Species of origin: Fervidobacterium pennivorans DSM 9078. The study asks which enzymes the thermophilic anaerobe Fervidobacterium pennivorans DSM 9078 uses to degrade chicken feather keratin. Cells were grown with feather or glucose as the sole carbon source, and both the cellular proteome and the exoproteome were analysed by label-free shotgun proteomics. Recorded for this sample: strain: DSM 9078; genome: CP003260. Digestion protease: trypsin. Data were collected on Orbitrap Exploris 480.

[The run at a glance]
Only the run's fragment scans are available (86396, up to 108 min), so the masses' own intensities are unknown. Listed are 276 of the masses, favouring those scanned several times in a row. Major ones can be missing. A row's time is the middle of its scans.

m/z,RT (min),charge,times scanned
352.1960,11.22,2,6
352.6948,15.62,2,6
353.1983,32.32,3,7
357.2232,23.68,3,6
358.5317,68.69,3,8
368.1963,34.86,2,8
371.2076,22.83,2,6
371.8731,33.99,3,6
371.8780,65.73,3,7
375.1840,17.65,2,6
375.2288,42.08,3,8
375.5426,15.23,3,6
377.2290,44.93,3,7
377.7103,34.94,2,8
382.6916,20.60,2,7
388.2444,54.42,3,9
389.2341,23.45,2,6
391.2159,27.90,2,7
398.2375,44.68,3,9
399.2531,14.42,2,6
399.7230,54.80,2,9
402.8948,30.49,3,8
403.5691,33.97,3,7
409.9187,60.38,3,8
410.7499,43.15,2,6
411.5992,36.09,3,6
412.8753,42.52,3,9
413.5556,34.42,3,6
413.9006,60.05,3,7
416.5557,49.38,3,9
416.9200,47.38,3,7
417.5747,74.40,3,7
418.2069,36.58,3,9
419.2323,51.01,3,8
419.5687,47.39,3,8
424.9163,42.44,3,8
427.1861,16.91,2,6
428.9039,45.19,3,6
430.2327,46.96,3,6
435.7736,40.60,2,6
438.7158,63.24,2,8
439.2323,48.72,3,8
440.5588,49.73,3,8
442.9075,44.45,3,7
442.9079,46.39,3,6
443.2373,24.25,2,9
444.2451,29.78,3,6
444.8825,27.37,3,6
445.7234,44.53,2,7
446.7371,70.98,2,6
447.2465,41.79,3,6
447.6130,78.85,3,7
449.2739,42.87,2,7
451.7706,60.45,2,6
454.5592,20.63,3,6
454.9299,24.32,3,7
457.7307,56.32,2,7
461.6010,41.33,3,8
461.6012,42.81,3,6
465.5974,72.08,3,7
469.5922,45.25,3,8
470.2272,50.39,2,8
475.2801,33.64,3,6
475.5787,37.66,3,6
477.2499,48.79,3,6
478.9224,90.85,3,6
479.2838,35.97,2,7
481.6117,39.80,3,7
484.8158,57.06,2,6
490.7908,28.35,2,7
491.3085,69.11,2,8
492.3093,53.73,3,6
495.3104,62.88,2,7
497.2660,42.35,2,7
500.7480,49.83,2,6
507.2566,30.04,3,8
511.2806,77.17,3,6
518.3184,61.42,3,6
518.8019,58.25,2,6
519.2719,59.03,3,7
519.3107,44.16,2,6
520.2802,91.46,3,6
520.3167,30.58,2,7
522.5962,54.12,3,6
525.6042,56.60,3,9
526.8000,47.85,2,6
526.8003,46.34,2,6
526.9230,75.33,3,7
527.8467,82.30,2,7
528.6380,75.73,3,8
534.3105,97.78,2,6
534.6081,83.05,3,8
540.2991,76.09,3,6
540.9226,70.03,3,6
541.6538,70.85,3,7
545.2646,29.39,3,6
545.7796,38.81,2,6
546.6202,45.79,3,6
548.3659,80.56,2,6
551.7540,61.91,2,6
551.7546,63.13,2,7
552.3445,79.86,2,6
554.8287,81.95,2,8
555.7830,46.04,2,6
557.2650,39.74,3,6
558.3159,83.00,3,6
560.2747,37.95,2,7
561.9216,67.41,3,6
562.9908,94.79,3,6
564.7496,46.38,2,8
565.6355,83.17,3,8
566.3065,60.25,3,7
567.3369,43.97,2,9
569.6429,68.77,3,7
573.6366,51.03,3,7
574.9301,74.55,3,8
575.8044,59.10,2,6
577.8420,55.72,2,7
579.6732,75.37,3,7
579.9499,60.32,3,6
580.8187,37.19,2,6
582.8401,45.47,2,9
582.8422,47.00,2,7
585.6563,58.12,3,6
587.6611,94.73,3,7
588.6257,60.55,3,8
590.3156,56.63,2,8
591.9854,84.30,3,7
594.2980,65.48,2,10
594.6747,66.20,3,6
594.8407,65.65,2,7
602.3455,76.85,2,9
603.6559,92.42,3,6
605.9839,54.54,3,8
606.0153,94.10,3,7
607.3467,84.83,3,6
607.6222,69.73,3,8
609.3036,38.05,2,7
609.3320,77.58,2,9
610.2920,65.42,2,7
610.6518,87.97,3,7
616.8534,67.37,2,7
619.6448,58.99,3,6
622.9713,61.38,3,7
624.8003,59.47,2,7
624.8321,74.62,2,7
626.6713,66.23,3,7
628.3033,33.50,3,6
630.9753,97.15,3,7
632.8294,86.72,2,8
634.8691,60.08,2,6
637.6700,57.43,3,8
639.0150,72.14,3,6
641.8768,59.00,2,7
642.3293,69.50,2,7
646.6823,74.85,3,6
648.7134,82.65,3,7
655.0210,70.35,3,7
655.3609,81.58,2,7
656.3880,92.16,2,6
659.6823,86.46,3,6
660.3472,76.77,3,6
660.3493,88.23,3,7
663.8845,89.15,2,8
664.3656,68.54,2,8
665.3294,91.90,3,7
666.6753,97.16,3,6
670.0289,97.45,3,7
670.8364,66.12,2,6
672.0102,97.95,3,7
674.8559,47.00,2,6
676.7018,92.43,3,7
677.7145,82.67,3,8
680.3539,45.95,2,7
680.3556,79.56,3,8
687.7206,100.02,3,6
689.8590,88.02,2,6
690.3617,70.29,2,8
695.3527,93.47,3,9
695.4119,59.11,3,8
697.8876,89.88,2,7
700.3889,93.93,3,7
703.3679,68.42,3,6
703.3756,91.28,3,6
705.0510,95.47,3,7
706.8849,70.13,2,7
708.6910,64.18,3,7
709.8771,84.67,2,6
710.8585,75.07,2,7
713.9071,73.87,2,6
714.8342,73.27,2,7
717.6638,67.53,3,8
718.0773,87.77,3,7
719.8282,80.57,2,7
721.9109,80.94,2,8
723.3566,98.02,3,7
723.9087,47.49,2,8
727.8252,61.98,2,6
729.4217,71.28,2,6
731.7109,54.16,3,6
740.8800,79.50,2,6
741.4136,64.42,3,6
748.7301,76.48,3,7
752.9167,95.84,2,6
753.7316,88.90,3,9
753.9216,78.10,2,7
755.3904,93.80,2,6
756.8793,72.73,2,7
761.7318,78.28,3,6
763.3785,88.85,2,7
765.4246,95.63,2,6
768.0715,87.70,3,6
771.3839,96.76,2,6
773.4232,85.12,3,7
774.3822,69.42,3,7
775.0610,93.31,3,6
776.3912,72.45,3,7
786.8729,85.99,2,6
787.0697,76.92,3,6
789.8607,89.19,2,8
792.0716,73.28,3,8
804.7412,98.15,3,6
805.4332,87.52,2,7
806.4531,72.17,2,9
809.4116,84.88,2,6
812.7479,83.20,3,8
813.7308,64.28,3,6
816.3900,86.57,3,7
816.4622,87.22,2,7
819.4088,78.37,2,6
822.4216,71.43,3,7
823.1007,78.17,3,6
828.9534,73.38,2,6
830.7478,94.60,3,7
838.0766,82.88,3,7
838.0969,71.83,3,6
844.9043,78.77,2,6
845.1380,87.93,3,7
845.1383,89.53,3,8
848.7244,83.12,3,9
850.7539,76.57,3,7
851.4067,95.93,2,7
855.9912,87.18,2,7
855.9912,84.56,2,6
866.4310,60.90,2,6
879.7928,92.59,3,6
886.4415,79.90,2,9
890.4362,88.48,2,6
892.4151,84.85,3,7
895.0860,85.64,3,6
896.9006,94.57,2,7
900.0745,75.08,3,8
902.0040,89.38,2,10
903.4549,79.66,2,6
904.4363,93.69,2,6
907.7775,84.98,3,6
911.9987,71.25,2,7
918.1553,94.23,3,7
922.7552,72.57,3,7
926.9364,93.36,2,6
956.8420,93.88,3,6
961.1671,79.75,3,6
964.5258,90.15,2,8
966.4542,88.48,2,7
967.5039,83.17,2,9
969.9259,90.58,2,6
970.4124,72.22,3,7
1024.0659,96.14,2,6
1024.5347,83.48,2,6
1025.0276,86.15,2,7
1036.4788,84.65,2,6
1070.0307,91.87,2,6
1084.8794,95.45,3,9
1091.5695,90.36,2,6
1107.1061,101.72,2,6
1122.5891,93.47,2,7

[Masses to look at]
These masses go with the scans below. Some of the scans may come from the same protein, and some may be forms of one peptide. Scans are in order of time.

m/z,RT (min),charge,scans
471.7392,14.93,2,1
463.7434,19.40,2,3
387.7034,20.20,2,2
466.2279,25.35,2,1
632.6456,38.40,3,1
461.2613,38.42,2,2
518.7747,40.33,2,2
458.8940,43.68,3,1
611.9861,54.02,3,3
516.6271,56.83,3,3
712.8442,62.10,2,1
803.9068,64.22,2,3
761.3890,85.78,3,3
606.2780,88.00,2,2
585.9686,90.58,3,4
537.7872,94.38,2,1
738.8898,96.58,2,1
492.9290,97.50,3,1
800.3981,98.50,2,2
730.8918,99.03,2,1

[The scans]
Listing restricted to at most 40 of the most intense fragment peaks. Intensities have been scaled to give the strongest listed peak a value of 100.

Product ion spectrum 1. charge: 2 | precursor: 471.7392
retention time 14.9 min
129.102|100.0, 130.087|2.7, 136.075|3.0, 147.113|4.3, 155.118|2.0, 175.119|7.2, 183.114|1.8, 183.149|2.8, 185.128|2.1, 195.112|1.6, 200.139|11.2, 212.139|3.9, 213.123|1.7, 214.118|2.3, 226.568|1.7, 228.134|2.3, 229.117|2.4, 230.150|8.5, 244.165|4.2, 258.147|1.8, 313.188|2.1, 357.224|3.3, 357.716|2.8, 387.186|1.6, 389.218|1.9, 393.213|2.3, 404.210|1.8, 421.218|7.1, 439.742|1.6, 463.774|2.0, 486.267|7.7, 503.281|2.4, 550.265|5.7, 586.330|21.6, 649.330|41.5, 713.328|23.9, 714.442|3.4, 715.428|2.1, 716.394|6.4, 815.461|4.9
Leading candidate: TKYEVM[+15.9949]R
How sure: confident
From: Dipeptide epimerase (Ferpe_2005, H9UEW0)
Marked peaks: 136.075 is imm(Y), 175.119 is y1, 212.139 is b2-H2O, 213.123 is b2-NH3, 230.150 is b2, 357.224 is y3-CH4SO, 393.213 is b3, 421.218 is y3, 439.742 is parent-CH4SO++, 486.267 is y4-CH4SO, 550.265 is y4, 649.330 is y5-CH4SO, 713.328 is y5

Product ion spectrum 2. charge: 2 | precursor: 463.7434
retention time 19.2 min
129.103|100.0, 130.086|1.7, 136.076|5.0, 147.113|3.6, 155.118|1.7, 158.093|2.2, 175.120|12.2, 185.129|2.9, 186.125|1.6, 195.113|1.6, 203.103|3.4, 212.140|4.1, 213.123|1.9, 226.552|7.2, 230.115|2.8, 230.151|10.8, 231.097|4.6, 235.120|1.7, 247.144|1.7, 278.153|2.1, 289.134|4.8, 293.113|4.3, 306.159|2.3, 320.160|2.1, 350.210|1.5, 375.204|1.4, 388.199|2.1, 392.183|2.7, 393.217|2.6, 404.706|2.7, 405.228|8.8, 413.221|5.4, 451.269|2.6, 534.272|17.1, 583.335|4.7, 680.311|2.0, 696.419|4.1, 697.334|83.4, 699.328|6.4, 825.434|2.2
Against scan 1, the neutral mass is about 15.99 Da lighter. Recurring here: scan 1's b2, b3 and y1. Shifted by that mass: scan 1's y3 to 405.228, y4 to 534.272, y5 to 697.334.
Leading candidate: TKYEVMR
How sure: confident
From: Dipeptide epimerase (Ferpe_2005, H9UEW0)
Marked peaks: 136.076 is imm(Y), 158.093 is y1-NH3, 175.120 is y1, 212.140 is b2-H2O, 213.123 is b2-NH3, 230.151 is b2, 289.134 is y2-NH3, 293.113 is int(YE), 306.159 is y2, 375.204 is b3-H2O, 388.199 is y3-NH3, 392.183 is int(YEV), 393.217 is b3, 404.706 is y6-NH3++, 405.228 is y3, 413.221 is y6++, 534.272 is y4, 680.311 is y5-NH3, 697.334 is y5, 825.434 is y6

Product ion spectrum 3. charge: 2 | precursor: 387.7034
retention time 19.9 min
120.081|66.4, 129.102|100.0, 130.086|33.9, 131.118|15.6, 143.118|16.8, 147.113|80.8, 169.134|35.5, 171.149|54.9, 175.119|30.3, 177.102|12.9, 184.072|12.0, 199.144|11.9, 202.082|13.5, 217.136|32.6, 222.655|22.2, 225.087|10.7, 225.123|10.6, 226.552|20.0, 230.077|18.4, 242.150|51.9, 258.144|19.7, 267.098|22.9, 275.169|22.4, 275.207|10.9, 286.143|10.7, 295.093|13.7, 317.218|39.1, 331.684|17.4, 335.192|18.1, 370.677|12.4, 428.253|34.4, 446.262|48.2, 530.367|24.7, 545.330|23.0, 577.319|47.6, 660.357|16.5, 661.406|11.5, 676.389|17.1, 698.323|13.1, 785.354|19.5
Leading candidate: NDVEGLK
How sure: confident
From: Dipeptide epimerase (Ferpe_2005, H9UEW0)
Marked peaks: 129.102 is y1-H2O, 130.086 is y1-NH3, 147.113 is y1, 202.082 is a2, 230.077 is b2, 317.218 is y3, 428.253 is y4-H2O, 446.262 is y4, 545.330 is y5, 660.357 is y6

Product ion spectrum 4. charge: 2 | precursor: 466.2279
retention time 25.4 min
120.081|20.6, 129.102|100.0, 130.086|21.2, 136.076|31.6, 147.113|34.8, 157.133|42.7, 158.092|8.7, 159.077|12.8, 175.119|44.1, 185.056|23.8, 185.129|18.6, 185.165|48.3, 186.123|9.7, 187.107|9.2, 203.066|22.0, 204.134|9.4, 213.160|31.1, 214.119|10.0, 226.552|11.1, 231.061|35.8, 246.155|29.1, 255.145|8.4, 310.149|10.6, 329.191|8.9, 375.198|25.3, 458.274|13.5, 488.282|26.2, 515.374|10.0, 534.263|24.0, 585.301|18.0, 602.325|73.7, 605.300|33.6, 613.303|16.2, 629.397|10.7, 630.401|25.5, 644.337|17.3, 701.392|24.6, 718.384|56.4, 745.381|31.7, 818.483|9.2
Leading candidate: DDVNIEAR
How sure: confident
From: Ribosome-associated protein Y (PSrp-1) (Ferpe_0644, H9UB80)
Marked peaks: 158.092 is y1-NH3, 175.119 is y1, 203.066 is a2, 231.061 is b2, 246.155 is y2, 375.198 is y3, 488.282 is y4, 585.301 is y5-NH3, 602.325 is y5, 701.392 is y6

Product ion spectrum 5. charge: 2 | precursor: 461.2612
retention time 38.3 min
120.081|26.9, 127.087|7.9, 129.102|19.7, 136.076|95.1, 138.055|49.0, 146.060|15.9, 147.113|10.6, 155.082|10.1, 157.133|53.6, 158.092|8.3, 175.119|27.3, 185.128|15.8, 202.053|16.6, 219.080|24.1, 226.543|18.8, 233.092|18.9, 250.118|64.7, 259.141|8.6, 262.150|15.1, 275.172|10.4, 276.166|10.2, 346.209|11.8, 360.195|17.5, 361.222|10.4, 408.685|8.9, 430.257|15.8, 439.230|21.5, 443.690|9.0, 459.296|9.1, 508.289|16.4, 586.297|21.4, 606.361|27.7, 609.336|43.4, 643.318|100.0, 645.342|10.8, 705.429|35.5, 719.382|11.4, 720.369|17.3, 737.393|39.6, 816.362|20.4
Leading candidate: ALQTFVSR
How sure: confident
From: Ribosome-associated protein Y (PSrp-1) (Ferpe_0644, H9UB80)
Marked peaks: 120.081 is imm(F), 157.133 is a2, 158.092 is y1-NH3, 175.119 is y1, 185.128 is b2, 262.150 is y2, 360.195 is y6-H2O++, 361.222 is y3, 508.289 is y4, 609.336 is y5, 719.382 is y6-H2O, 720.369 is y6-NH3, 737.393 is y6
Probable co-eluting peptide: AM[+15.9949]VFLAGAK, charge 2, m/z 462.25; its peaks: 147.113 is y1, 219.080 is b2, 275.172 is y3, 346.209 is y4, 606.361 is y6, 705.429 is y7

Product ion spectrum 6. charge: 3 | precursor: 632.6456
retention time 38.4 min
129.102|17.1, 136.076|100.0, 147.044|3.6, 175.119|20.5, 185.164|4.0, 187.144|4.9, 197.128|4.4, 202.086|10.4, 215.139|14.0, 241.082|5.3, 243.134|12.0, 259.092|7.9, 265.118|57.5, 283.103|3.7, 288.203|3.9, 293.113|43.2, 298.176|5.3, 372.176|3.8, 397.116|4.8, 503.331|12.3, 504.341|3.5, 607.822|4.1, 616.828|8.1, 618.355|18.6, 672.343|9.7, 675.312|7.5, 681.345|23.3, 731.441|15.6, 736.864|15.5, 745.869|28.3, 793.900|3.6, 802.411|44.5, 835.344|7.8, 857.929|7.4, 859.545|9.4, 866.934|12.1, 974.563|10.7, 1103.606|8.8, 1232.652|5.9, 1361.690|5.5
Leading candidate: YEIEEEEDKIDTVKR
How sure: confident
From: Ribosome-associated protein Y (PSrp-1) (Ferpe_0644, H9UB80)
Marked peaks: 136.076 is imm(Y), 175.119 is y1, 215.139 is int(EI-CO), 241.082 is int(EE-H2O), 243.134 is int(EI), 259.092 is int(EE), 265.118 is a2, 293.113 is b2, 372.176 is int(EIE), 503.331 is y4, 607.822 is y10-H2O++, 616.828 is y10++, 618.355 is y5, 672.343 is y11-H2O++, 681.345 is y11++, 731.441 is y6, 736.864 is y12-H2O++, 745.869 is y12++, 793.900 is y13-NH3++, 802.411 is y13++, 857.929 is y14-H2O++, 866.934 is y14++, 974.563 is y8, 1103.606 is y9, 1232.652 is y10, 1361.690 is y11

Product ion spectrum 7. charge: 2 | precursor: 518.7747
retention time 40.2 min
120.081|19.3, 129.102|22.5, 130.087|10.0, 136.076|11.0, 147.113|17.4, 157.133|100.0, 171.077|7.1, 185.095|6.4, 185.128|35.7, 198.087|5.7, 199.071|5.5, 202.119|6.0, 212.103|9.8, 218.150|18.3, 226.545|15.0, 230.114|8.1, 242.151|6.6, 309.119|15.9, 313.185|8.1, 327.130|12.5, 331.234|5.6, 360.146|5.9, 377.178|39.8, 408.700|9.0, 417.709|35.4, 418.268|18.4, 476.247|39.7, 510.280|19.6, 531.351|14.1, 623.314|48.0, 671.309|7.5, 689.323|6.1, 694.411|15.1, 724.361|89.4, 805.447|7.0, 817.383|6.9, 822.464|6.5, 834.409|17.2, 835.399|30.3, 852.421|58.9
Against scan 5, this peptide measures about 115.03 Da heavier. Shared peaks include that scan's b2. Shifted by that mass: scan 5's y2 to 377.178 (y3 here), y3 to 476.247 (y4 here), y4 to 623.314 (y5 here), y5 to 724.361 (y6 here), y6 to 852.421 (y7 here).
Leading candidate: ALQTFVSRD
How sure: confident
From: Ribosome-associated protein Y (PSrp-1) (Ferpe_0644, H9UB80)
Marked peaks: 120.081 is imm(F), 157.133 is a2, 185.128 is b2, 230.114 is y4-NH3++, 242.151 is int(LQ), 313.185 is b3, 377.178 is y3, 417.709 is y7-H2O++, 476.247 is y4, 623.314 is y5, 724.361 is y6, 834.409 is y7-H2O, 835.399 is y7-NH3, 852.421 is y7

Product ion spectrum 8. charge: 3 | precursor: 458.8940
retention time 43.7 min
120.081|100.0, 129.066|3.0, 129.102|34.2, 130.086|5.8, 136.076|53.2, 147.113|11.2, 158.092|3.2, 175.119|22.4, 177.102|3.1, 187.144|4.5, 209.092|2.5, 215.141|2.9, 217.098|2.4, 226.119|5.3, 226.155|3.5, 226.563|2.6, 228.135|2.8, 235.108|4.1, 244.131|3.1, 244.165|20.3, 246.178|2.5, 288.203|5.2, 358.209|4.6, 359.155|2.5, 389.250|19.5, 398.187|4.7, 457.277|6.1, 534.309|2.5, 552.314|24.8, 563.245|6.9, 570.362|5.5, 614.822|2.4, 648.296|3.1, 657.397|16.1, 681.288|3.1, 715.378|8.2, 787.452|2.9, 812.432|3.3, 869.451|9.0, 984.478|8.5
Leading candidate: FDKDGPYYTLR
How sure: confident
From: Ribosome-associated protein Y (PSrp-1) (Ferpe_0644, H9UB80)
Marked peaks: 120.081 is imm(F), 136.076 is imm(Y), 158.092 is y1-NH3, 175.119 is y1, 187.144 is int(TL-CO), 215.141 is int(TL), 235.108 is a2, 244.131 is int(DK), 288.203 is y2, 359.155 is int(DKD), 389.250 is y3, 552.314 is y4, 563.245 is b5, 715.378 is y5, 812.432 is y6, 869.451 is y7, 984.478 is y8

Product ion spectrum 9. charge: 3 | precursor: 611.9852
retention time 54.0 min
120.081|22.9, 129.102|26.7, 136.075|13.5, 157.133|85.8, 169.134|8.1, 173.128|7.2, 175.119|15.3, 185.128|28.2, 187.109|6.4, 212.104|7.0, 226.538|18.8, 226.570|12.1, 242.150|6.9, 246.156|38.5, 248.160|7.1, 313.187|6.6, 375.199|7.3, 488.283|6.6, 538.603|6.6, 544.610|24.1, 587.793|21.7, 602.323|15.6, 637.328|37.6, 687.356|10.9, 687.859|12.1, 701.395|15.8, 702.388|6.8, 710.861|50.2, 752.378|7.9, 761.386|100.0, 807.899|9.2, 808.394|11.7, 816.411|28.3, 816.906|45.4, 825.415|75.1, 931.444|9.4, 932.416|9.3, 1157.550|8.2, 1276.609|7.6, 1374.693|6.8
Compared with scan 4, this peptide measures about 902.49 Da heavier. The peaks in common include that scan's y1, y2, y3, y4, y5 and y6.
Leading candidate: ALQTFVSRDDVNIEAR
How sure: confident
From: Ribosome-associated protein Y (PSrp-1) (Ferpe_0644, H9UB80)
Marked peaks: 120.081 is imm(F), 157.133 is a2, 175.119 is y1, 185.128 is b2, 187.109 is int(VS), 242.150 is int(LQ), 246.156 is y2, 313.187 is b3, 375.199 is y3, 488.283 is y4, 587.793 is y10++, 602.323 is y5, 637.328 is y11++, 701.395 is y6, 710.861 is y12++, 752.378 is y13-H2O++, 761.386 is y13++, 816.906 is y14-NH3++, 825.415 is y14++, 931.444 is y8, 1157.550 is y10-NH3

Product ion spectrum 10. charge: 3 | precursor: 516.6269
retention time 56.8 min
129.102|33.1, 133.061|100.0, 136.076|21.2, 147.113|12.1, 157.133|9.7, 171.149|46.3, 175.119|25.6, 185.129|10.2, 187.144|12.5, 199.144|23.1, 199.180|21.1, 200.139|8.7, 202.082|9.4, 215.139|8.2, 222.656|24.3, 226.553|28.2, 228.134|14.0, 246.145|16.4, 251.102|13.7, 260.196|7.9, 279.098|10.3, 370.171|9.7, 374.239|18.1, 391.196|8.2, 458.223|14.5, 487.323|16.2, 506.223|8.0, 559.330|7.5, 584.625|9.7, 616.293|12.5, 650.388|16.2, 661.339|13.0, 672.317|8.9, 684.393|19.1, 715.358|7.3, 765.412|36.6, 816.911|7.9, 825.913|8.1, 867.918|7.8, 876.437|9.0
Leading candidate: LIKEEAVDYINIK
How sure: confident
From: Dipeptide epimerase (Ferpe_2005, H9UEW0)
Marked peaks: 129.102 is y1-H2O, 136.076 is imm(Y), 147.113 is y1, 199.180 is a2, 260.196 is y2, 374.239 is y3, 391.196 is int(YIN), 458.223 is int(KEEA), 487.323 is y4, 506.223 is int(DYIN), 650.388 is y5, 684.393 is b6, 765.412 is y6

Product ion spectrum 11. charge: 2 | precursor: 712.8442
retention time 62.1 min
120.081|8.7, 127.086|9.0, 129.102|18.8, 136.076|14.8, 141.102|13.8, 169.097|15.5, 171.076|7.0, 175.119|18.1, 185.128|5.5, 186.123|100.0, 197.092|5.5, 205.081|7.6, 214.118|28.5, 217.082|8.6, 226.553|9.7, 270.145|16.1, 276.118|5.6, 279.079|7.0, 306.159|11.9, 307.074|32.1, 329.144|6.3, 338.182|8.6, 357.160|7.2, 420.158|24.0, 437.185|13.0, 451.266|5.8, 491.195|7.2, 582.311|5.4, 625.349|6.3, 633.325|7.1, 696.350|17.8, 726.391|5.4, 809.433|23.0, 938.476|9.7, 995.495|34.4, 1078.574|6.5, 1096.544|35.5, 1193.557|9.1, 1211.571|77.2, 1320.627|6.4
Leading candidate: NVDTGEINMIYR
How sure: possible
Close rivals: NVDTGELNMIYR (possible)
From: Ribosome-associated protein Y (PSrp-1) (Ferpe_0644, H9UB80)
Marked peaks (best match): 136.076 is imm(Y), 175.119 is y1, 186.123 is a2, 197.092 is b2-NH3, 214.118 is b2, 217.082 is int(DT), 329.144 is b3, 338.182 is y2, 451.266 is y3, 582.311 is y4, 696.350 is y5, 809.433 is y6, 938.476 is y7, 995.495 is y8, 1096.544 is y9, 1193.557 is y10-H2O, 1211.571 is y10

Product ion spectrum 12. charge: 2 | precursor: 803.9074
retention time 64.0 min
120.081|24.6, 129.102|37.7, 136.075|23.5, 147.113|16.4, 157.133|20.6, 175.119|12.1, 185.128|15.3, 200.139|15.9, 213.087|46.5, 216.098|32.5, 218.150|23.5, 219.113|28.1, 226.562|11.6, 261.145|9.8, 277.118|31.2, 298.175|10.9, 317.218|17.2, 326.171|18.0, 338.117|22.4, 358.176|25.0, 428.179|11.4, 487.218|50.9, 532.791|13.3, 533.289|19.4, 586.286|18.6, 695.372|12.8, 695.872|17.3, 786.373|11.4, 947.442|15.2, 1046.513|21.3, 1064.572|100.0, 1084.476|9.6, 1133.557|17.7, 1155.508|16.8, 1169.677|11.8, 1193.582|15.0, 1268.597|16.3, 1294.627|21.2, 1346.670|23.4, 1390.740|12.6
Compared with scan 7, the neutral mass is about 570.27 Da heavier. The peaks in common include that scan's b2. Shifted by that mass: that scan's y3 to 947.442 (y8 here), y4 to 1046.513 (y9 here), y5 to 1193.582 (y10 here), y6 to 1294.627 (y11 here).
Leading candidate: ALQTFVSRDDVNIE
How sure: confident
From: Ribosome-associated protein Y (PSrp-1) (Ferpe_0644, H9UB80)
Marked peaks: 120.081 is imm(F), 157.133 is a2, 185.128 is b2, 261.145 is y2, 947.442 is y8, 1046.513 is y9, 1133.557 is b10, 1193.582 is y10, 1294.627 is y11, 1346.670 is b12

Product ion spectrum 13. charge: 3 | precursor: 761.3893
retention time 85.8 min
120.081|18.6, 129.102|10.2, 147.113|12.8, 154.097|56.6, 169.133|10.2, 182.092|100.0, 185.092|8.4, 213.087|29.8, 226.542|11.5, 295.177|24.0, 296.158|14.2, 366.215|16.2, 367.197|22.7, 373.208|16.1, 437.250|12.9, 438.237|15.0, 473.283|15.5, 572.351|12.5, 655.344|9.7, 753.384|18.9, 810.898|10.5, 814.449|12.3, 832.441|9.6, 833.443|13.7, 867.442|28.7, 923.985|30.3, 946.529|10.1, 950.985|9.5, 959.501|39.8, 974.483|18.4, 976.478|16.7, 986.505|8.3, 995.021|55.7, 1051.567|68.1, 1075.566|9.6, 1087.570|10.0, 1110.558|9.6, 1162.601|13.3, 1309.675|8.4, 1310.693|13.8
Leading candidate: AGIDIHVFEQPVAMNDVEGLK
How sure: possible
From: Dipeptide epimerase (Ferpe_2005, H9UEW0), if the peptide is right
Marked peaks: 120.081 is imm(F), 129.102 is y1-H2O, 147.113 is y1, 974.483 is b18-H2O++, 976.478 is y9, 1075.566 is y10, 1110.558 is b10

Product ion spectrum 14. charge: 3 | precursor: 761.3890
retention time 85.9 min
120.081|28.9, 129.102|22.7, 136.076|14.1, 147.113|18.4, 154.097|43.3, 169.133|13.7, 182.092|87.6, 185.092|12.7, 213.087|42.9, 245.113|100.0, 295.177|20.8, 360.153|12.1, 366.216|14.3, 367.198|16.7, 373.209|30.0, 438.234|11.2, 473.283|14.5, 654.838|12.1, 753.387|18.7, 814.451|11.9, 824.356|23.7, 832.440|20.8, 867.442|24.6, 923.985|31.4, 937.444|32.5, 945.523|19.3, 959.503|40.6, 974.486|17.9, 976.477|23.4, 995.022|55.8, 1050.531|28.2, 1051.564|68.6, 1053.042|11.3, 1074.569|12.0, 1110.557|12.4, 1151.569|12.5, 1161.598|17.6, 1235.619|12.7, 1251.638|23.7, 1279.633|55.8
Leading candidate: AGIDIHVFEQPVAMNDVEGLK
How sure: possible
Close rivals: HGVPFGASVTATRMNHDIIMK (unlikely)
From: Dipeptide epimerase (Ferpe_2005, H9UEW0), if the peptide is right
Marked peaks (best match): 120.081 is imm(F), 129.102 is y1-H2O, 147.113 is y1, 974.486 is b18-H2O++, 976.477 is y9, 1110.557 is b10

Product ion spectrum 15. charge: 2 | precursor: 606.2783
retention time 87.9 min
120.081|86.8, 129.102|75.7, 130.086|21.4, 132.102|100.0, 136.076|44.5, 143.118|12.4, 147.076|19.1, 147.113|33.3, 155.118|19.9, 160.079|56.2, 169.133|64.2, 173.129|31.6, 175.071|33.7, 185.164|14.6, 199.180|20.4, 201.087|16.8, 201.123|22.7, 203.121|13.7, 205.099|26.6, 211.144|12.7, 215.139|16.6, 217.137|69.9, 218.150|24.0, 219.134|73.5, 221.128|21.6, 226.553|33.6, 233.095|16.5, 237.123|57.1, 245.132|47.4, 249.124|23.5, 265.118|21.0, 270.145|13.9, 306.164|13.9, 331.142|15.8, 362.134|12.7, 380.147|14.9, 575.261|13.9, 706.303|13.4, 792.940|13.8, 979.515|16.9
Leading candidate: LMLGC[+57.0215]MAESSL
How sure: likely
Close rivals: LMIGC[+57.0215]MAESSL (unlikely)
From: Dipeptide epimerase (Ferpe_2005, H9UEW0)
Marked peaks (best match): 132.102 is y1, 201.123 is y2-H2O, 217.137 is a2, 219.134 is y2, 245.132 is b2, 306.164 is y3, 331.142 is int(LGC[+57.0215]), 575.261 is b5, 706.303 is b6

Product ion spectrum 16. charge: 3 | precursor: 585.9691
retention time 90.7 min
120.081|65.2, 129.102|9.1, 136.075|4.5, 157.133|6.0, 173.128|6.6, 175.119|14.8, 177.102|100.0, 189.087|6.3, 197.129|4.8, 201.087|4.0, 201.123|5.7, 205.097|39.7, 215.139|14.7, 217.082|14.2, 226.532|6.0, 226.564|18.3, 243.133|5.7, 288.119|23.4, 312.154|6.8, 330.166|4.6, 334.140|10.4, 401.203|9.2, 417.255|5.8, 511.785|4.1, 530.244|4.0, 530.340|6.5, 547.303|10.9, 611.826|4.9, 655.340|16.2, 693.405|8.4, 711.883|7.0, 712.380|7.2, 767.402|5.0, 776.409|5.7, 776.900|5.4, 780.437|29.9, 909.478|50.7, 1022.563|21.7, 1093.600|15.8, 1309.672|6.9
Leading candidate: GFELSEAIESYLNKR
How sure: confident
From: Ribosome-associated protein Y (PSrp-1) (Ferpe_0644, H9UB80)
Marked peaks: 120.081 is imm(F), 136.075 is imm(Y), 173.128 is int(LS-CO), 175.119 is y1, 177.102 is a2, 189.087 is int(SE-CO), 201.087 is int(EA), 201.123 is int(LS), 205.097 is b2, 215.139 is int(EL-CO), 217.082 is int(SE), 243.133 is int(EL), 288.119 is int(SEA), 312.154 is int(ELS-H2O), 330.166 is int(ELS), 334.140 is b3, 401.203 is int(LSEA), 417.255 is y3, 511.785 is y8++, 530.340 is y4, 547.303 is y9++, 611.826 is y10++, 655.340 is y11++, 693.405 is y5, 711.883 is y12++, 712.380 is y12++ isotope, 767.402 is y13-H2O++, 776.409 is y13++, 780.437 is y6, 909.478 is y7, 1022.563 is y8, 1093.600 is y9, 1309.672 is y11

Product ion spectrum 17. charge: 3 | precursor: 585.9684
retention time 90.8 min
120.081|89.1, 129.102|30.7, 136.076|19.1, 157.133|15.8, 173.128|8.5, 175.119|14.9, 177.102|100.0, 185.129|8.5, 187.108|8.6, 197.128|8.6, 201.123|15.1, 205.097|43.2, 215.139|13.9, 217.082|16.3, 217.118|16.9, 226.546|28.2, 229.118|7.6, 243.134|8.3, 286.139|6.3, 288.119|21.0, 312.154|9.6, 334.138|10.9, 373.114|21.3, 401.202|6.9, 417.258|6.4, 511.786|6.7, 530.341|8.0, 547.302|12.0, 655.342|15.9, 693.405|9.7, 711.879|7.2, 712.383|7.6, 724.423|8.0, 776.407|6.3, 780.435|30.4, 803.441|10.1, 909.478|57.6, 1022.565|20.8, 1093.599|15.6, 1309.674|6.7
The same precursor as scan 16 and at about the same time. Recurring here: that scan's y8, y8++, y9, y9++, y11, y11++, y12++ and y13++.
Leading candidate: GFELSEAIESYLNKR
How sure: confident
From: Ribosome-associated protein Y (PSrp-1) (Ferpe_0644, H9UB80)
Marked peaks: 120.081 is imm(F), 136.076 is imm(Y), 157.133 is int(AI-CO), 173.128 is int(LS-CO), 175.119 is y1, 177.102 is a2, 185.129 is int(AI), 201.123 is int(LS), 205.097 is b2, 215.139 is int(EL-CO), 217.082 is int(SE), 243.134 is int(EL), 288.119 is int(SEA), 334.138 is b3, 401.202 is int(LSEA), 417.258 is y3, 511.786 is y8++, 530.341 is y4, 547.302 is y9++, 655.342 is y11++, 693.405 is y5, 711.879 is y12++, 712.383 is y12++ isotope, 776.407 is y13++, 780.435 is y6, 909.478 is y7, 1022.565 is y8, 1093.599 is y9, 1309.674 is y11

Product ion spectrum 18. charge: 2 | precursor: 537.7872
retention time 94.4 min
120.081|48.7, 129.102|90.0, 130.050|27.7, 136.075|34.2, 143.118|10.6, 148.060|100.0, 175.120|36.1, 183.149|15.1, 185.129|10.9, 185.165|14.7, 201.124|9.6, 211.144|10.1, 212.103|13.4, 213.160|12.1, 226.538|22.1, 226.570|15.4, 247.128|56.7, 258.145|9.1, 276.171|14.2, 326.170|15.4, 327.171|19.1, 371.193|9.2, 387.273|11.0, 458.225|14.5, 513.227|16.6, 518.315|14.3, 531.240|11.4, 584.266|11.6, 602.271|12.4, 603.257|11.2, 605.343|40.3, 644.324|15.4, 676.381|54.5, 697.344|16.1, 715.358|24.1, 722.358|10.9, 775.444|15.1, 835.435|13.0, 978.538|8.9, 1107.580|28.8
Leading candidate: SGISDALAIVE
How sure: confident
From: Dipeptide epimerase (Ferpe_2005, H9UEW0)
Marked peaks: 130.050 is y1-H2O, 148.060 is y1, 247.128 is y2, 258.145 is b3, 371.193 is int(DALA), 513.227 is b6-H2O, 531.240 is b6, 644.324 is b7, 697.344 is b8-H2O, 715.358 is b8

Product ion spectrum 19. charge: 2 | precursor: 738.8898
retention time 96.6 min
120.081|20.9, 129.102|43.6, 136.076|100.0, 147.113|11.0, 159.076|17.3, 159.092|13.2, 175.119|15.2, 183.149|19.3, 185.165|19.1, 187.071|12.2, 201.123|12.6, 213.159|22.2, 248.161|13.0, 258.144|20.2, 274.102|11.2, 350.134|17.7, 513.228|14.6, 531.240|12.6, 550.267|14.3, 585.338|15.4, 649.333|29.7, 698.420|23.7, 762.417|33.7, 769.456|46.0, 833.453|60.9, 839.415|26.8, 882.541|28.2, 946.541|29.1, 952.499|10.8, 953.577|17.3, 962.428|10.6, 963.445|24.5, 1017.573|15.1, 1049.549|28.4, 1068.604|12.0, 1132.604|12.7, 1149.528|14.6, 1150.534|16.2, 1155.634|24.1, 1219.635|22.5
Compared with scan 18, this peptide measures about 402.21 Da heavier. Shared peaks include that scan's b3 and b6. Moved by the same mass: that scan's y1 to 550.267 (y4 here), y2 to 649.333 (y5 here).
Leading candidate: SGISDALAIVEM[+15.9949]VR
How sure: confident
From: Dipeptide epimerase (Ferpe_2005, H9UEW0)
Marked peaks: 175.119 is y1, 258.144 is b3, 274.102 is int(SDA), 513.228 is b6-H2O, 531.240 is b6, 550.267 is y4, 585.338 is y5-CH4SO, 649.333 is y5, 698.420 is y6-CH4SO, 762.417 is y6, 769.456 is y7-CH4SO, 833.453 is y7, 882.541 is y8-CH4SO, 946.541 is y8, 953.577 is y9-CH4SO, 1017.573 is y9, 1068.604 is y10-CH4SO, 1132.604 is y10, 1155.634 is y11-CH4SO, 1219.635 is y11
Probable co-eluting peptide: DAYLDEKSLEPLSDFLETK, charge 3, m/z 738.37; its peaks: 147.113 is y1, 187.071 is b2, 248.161 is y2, 350.134 is b3, 839.415 is y7, 952.499 is y8, 1049.549 is y9

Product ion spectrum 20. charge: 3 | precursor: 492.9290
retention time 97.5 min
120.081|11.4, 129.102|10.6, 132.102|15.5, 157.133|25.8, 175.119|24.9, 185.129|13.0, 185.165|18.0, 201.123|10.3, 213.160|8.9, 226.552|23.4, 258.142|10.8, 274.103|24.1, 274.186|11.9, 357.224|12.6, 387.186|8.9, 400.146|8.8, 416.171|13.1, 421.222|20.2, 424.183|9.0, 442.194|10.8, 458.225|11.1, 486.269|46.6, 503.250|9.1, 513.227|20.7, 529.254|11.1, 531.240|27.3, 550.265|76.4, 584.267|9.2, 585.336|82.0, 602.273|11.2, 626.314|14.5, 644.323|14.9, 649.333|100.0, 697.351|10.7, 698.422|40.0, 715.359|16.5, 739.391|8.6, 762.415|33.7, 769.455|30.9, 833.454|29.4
The same neutral mass as scan 19, in a different charge state. Shared peaks include scan 19's b3, b6, y1, y4, y5, y6 and y7.
Leading candidate: SGISDALAIVEM[+15.9949]VR
How sure: confident
From: Dipeptide epimerase (Ferpe_2005, H9UEW0)
Marked peaks: 157.133 is int(AL-CO), 175.119 is y1, 185.129 is int(AL), 185.165 is int(IV-CO), 201.123 is int(IS), 213.160 is int(IV), 258.142 is b3, 274.103 is int(SDA), 274.186 is y2, 357.224 is y3-CH4SO, 387.186 is int(ISDA), 421.222 is y3, 442.194 is b5-H2O, 486.269 is y4-CH4SO, 513.227 is b6-H2O, 531.240 is b6, 550.265 is y4, 585.336 is y5-CH4SO, 626.314 is b7-H2O, 644.323 is b7, 649.333 is y5, 697.351 is b8-H2O, 698.422 is y6-CH4SO, 715.359 is b8, 762.415 is y6, 769.455 is y7-CH4SO, 833.454 is y7

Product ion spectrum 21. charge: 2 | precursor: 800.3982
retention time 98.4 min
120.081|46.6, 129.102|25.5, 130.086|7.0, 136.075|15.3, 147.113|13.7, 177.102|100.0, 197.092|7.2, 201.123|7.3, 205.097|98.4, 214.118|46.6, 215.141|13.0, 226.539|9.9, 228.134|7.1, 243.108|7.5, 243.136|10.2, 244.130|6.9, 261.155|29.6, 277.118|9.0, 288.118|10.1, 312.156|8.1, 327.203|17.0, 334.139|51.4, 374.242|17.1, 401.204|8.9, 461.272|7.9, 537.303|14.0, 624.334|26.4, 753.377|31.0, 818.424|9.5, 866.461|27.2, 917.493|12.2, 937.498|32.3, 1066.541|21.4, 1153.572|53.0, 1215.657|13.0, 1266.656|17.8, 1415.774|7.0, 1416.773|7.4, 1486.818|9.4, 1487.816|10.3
Compared with scan 17, this peptide measures about 156.10 Da lighter. Shared peaks include that scan's b2 and b3. Shifted by that mass: scan 17's y3 to 261.155 (y2 here), y4 to 374.242 (y3 here), y5 to 537.303 (y4 here), y6 to 624.334 (y5 here), y7 to 753.377 (y6 here).
Leading candidate: GFELSEAIESYLNK
How sure: confident
From: Ribosome-associated protein Y (PSrp-1) (Ferpe_0644, H9UB80)
Marked peaks: 120.081 is imm(F), 129.102 is y1-H2O, 130.086 is y1-NH3, 136.075 is imm(Y), 147.113 is y1, 177.102 is a2, 201.123 is int(LS), 205.097 is b2, 228.134 is int(LN), 243.136 is int(EL), 244.130 is y2-NH3, 261.155 is y2, 277.118 is int(FE), 288.118 is int(SEA), 334.139 is b3, 374.242 is y3, 401.204 is int(LSEA), 537.303 is y4, 624.334 is y5, 753.377 is y6, 866.461 is y7, 937.498 is y8, 1066.541 is y9, 1153.572 is y10, 1266.656 is y11
Probable co-eluting peptide: VNLLENQVASLGQIVEEVKADK, charge 3, m/z 799.44; its peaks: 214.118 is b2, 327.203 is b3, 461.272 is y4, 818.424 is y7, 917.493 is y8, 1215.657 is y11, 1415.774 is y13, 1486.818 is y14

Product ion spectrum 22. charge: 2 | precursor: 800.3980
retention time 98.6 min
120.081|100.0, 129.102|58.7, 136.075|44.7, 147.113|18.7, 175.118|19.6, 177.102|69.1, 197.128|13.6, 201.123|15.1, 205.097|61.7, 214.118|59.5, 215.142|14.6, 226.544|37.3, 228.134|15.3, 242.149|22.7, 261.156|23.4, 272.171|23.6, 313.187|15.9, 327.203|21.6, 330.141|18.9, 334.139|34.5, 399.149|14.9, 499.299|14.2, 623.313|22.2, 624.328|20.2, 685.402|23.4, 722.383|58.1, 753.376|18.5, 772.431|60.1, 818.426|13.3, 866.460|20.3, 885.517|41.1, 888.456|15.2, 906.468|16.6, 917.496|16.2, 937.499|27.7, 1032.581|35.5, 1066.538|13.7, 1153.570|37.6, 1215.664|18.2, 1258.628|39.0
The same precursor as scan 21 and at about the same time. The peaks in common include scan 21's y1, y2, y5, y6, y7, y8, y9 and y10.
Leading candidate: GFELSEAIESYLNK
How sure: confident
From: Ribosome-associated protein Y (PSrp-1) (Ferpe_0644, H9UB80)
Marked peaks: 120.081 is imm(F), 129.102 is y1-H2O, 136.075 is imm(Y), 147.113 is y1, 177.102 is a2, 201.123 is int(LS), 205.097 is b2, 228.134 is int(LN), 261.156 is y2, 334.139 is b3, 624.328 is y5, 753.376 is y6, 866.460 is y7, 937.499 is y8, 1066.538 is y9, 1153.570 is y10

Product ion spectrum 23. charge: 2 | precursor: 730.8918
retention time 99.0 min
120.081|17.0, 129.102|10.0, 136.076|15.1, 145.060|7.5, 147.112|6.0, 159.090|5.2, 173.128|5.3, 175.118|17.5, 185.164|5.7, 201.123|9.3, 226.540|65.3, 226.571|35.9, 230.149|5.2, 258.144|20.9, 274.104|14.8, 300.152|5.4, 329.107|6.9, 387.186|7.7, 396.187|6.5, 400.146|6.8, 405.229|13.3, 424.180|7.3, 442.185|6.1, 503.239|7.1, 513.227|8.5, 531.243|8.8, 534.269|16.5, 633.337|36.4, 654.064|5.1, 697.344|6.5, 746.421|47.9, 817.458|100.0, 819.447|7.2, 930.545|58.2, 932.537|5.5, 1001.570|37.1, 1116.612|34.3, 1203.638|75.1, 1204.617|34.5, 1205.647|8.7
Relative to scan 19, this peptide measures about 16.00 Da lighter. Recurring here: that scan's b3, b6 and y1. Moved by the same mass: scan 19's y4 to 534.269, y5 to 633.337, y6 to 746.421, y7 to 817.458, y8 to 930.545.
Leading candidate: SGISDALAIVEMVR
How sure: confident
From: Dipeptide epimerase (Ferpe_2005, H9UEW0)
Marked peaks: 145.060 is b2, 173.128 is int(IS-CO), 175.118 is y1, 201.123 is int(IS), 230.149 is a3, 258.144 is b3, 274.104 is int(SDA), 300.152 is int(DAL), 387.186 is int(ISDA), 405.229 is y3, 513.227 is b6-H2O, 531.243 is b6, 534.269 is y4, 633.337 is y5, 697.344 is b8-H2O, 746.421 is y6, 817.458 is y7, 930.545 is y8, 1001.570 is y9, 1116.612 is y10, 1203.638 is y11

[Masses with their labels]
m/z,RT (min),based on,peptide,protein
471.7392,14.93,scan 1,TKYEVM[+15.9949]R,Dipeptide epimerase (H9UEW0)
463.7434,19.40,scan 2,TKYEVMR,Dipeptide epimerase (H9UEW0)
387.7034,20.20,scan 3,NDVEGLK,Dipeptide epimerase (H9UEW0)
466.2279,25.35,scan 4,DDVNIEAR,Ribosome-associated protein Y (PSrp-1) (H9UB80)
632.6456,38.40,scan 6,YEIEEEEDKIDTVKR,Ribosome-associated protein Y (PSrp-1) (H9UB80)
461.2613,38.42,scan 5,ALQTFVSR,Ribosome-associated protein Y (PSrp-1) (H9UB80)
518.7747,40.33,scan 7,ALQTFVSRD,Ribosome-associated protein Y (PSrp-1) (H9UB80)
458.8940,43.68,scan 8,FDKDGPYYTLR,Ribosome-associated protein Y (PSrp-1) (H9UB80)
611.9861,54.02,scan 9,ALQTFVSRDDVNIEAR,Ribosome-associated protein Y (PSrp-1) (H9UB80)
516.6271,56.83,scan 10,LIKEEAVDYINIK,Dipeptide epimerase (H9UEW0)
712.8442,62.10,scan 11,NVDTGEINMIYR (I or L uncertain),Ribosome-associated protein Y (PSrp-1) (H9UB80)
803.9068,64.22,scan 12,ALQTFVSRDDVNIE,Ribosome-associated protein Y (PSrp-1) (H9UB80)
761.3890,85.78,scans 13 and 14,AGIDIHVFEQPVAMNDVEGLK (uncertain),"Dipeptide epimerase (H9UEW0), if the peptide is right"
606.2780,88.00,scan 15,LMLGC[+57.0215]MAESSL (I or L uncertain),Dipeptide epimerase (H9UEW0)
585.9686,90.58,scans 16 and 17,GFELSEAIESYLNKR,Ribosome-associated protein Y (PSrp-1) (H9UB80)
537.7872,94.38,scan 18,SGISDALAIVE,Dipeptide epimerase (H9UEW0)
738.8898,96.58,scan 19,SGISDALAIVEM[+15.9949]VR,Dipeptide epimerase (H9UEW0)
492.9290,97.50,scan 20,SGISDALAIVEM[+15.9949]VR,Dipeptide epimerase (H9UEW0)
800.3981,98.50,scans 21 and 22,GFELSEAIESYLNK,Ribosome-associated protein Y (PSrp-1) (H9UB80)
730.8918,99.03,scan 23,SGISDALAIVEMVR,Dipeptide epimerase (H9UEW0)

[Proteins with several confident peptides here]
- Scans 1, 2, 3, 10, 15, 18, 19, 20 and 23: 6 peptides of Dipeptide epimerase (Ferpe_2005, H9UEW0). These scans cover residues 222-228, 246-265, 269-282 and 288-298 of its 342 residues. Scans 13 and 14 may belong here too.
- Scans 4, 5, 6, 7, 8, 9, 11, 12, 16, 17, 21 and 22: 10 peptides of Ribosome-associated protein Y (PSrp-1) (Ferpe_0644, H9UB80). These scans cover residues 9-23, 30-56, 120-134 and 161-172 of its 184 residues.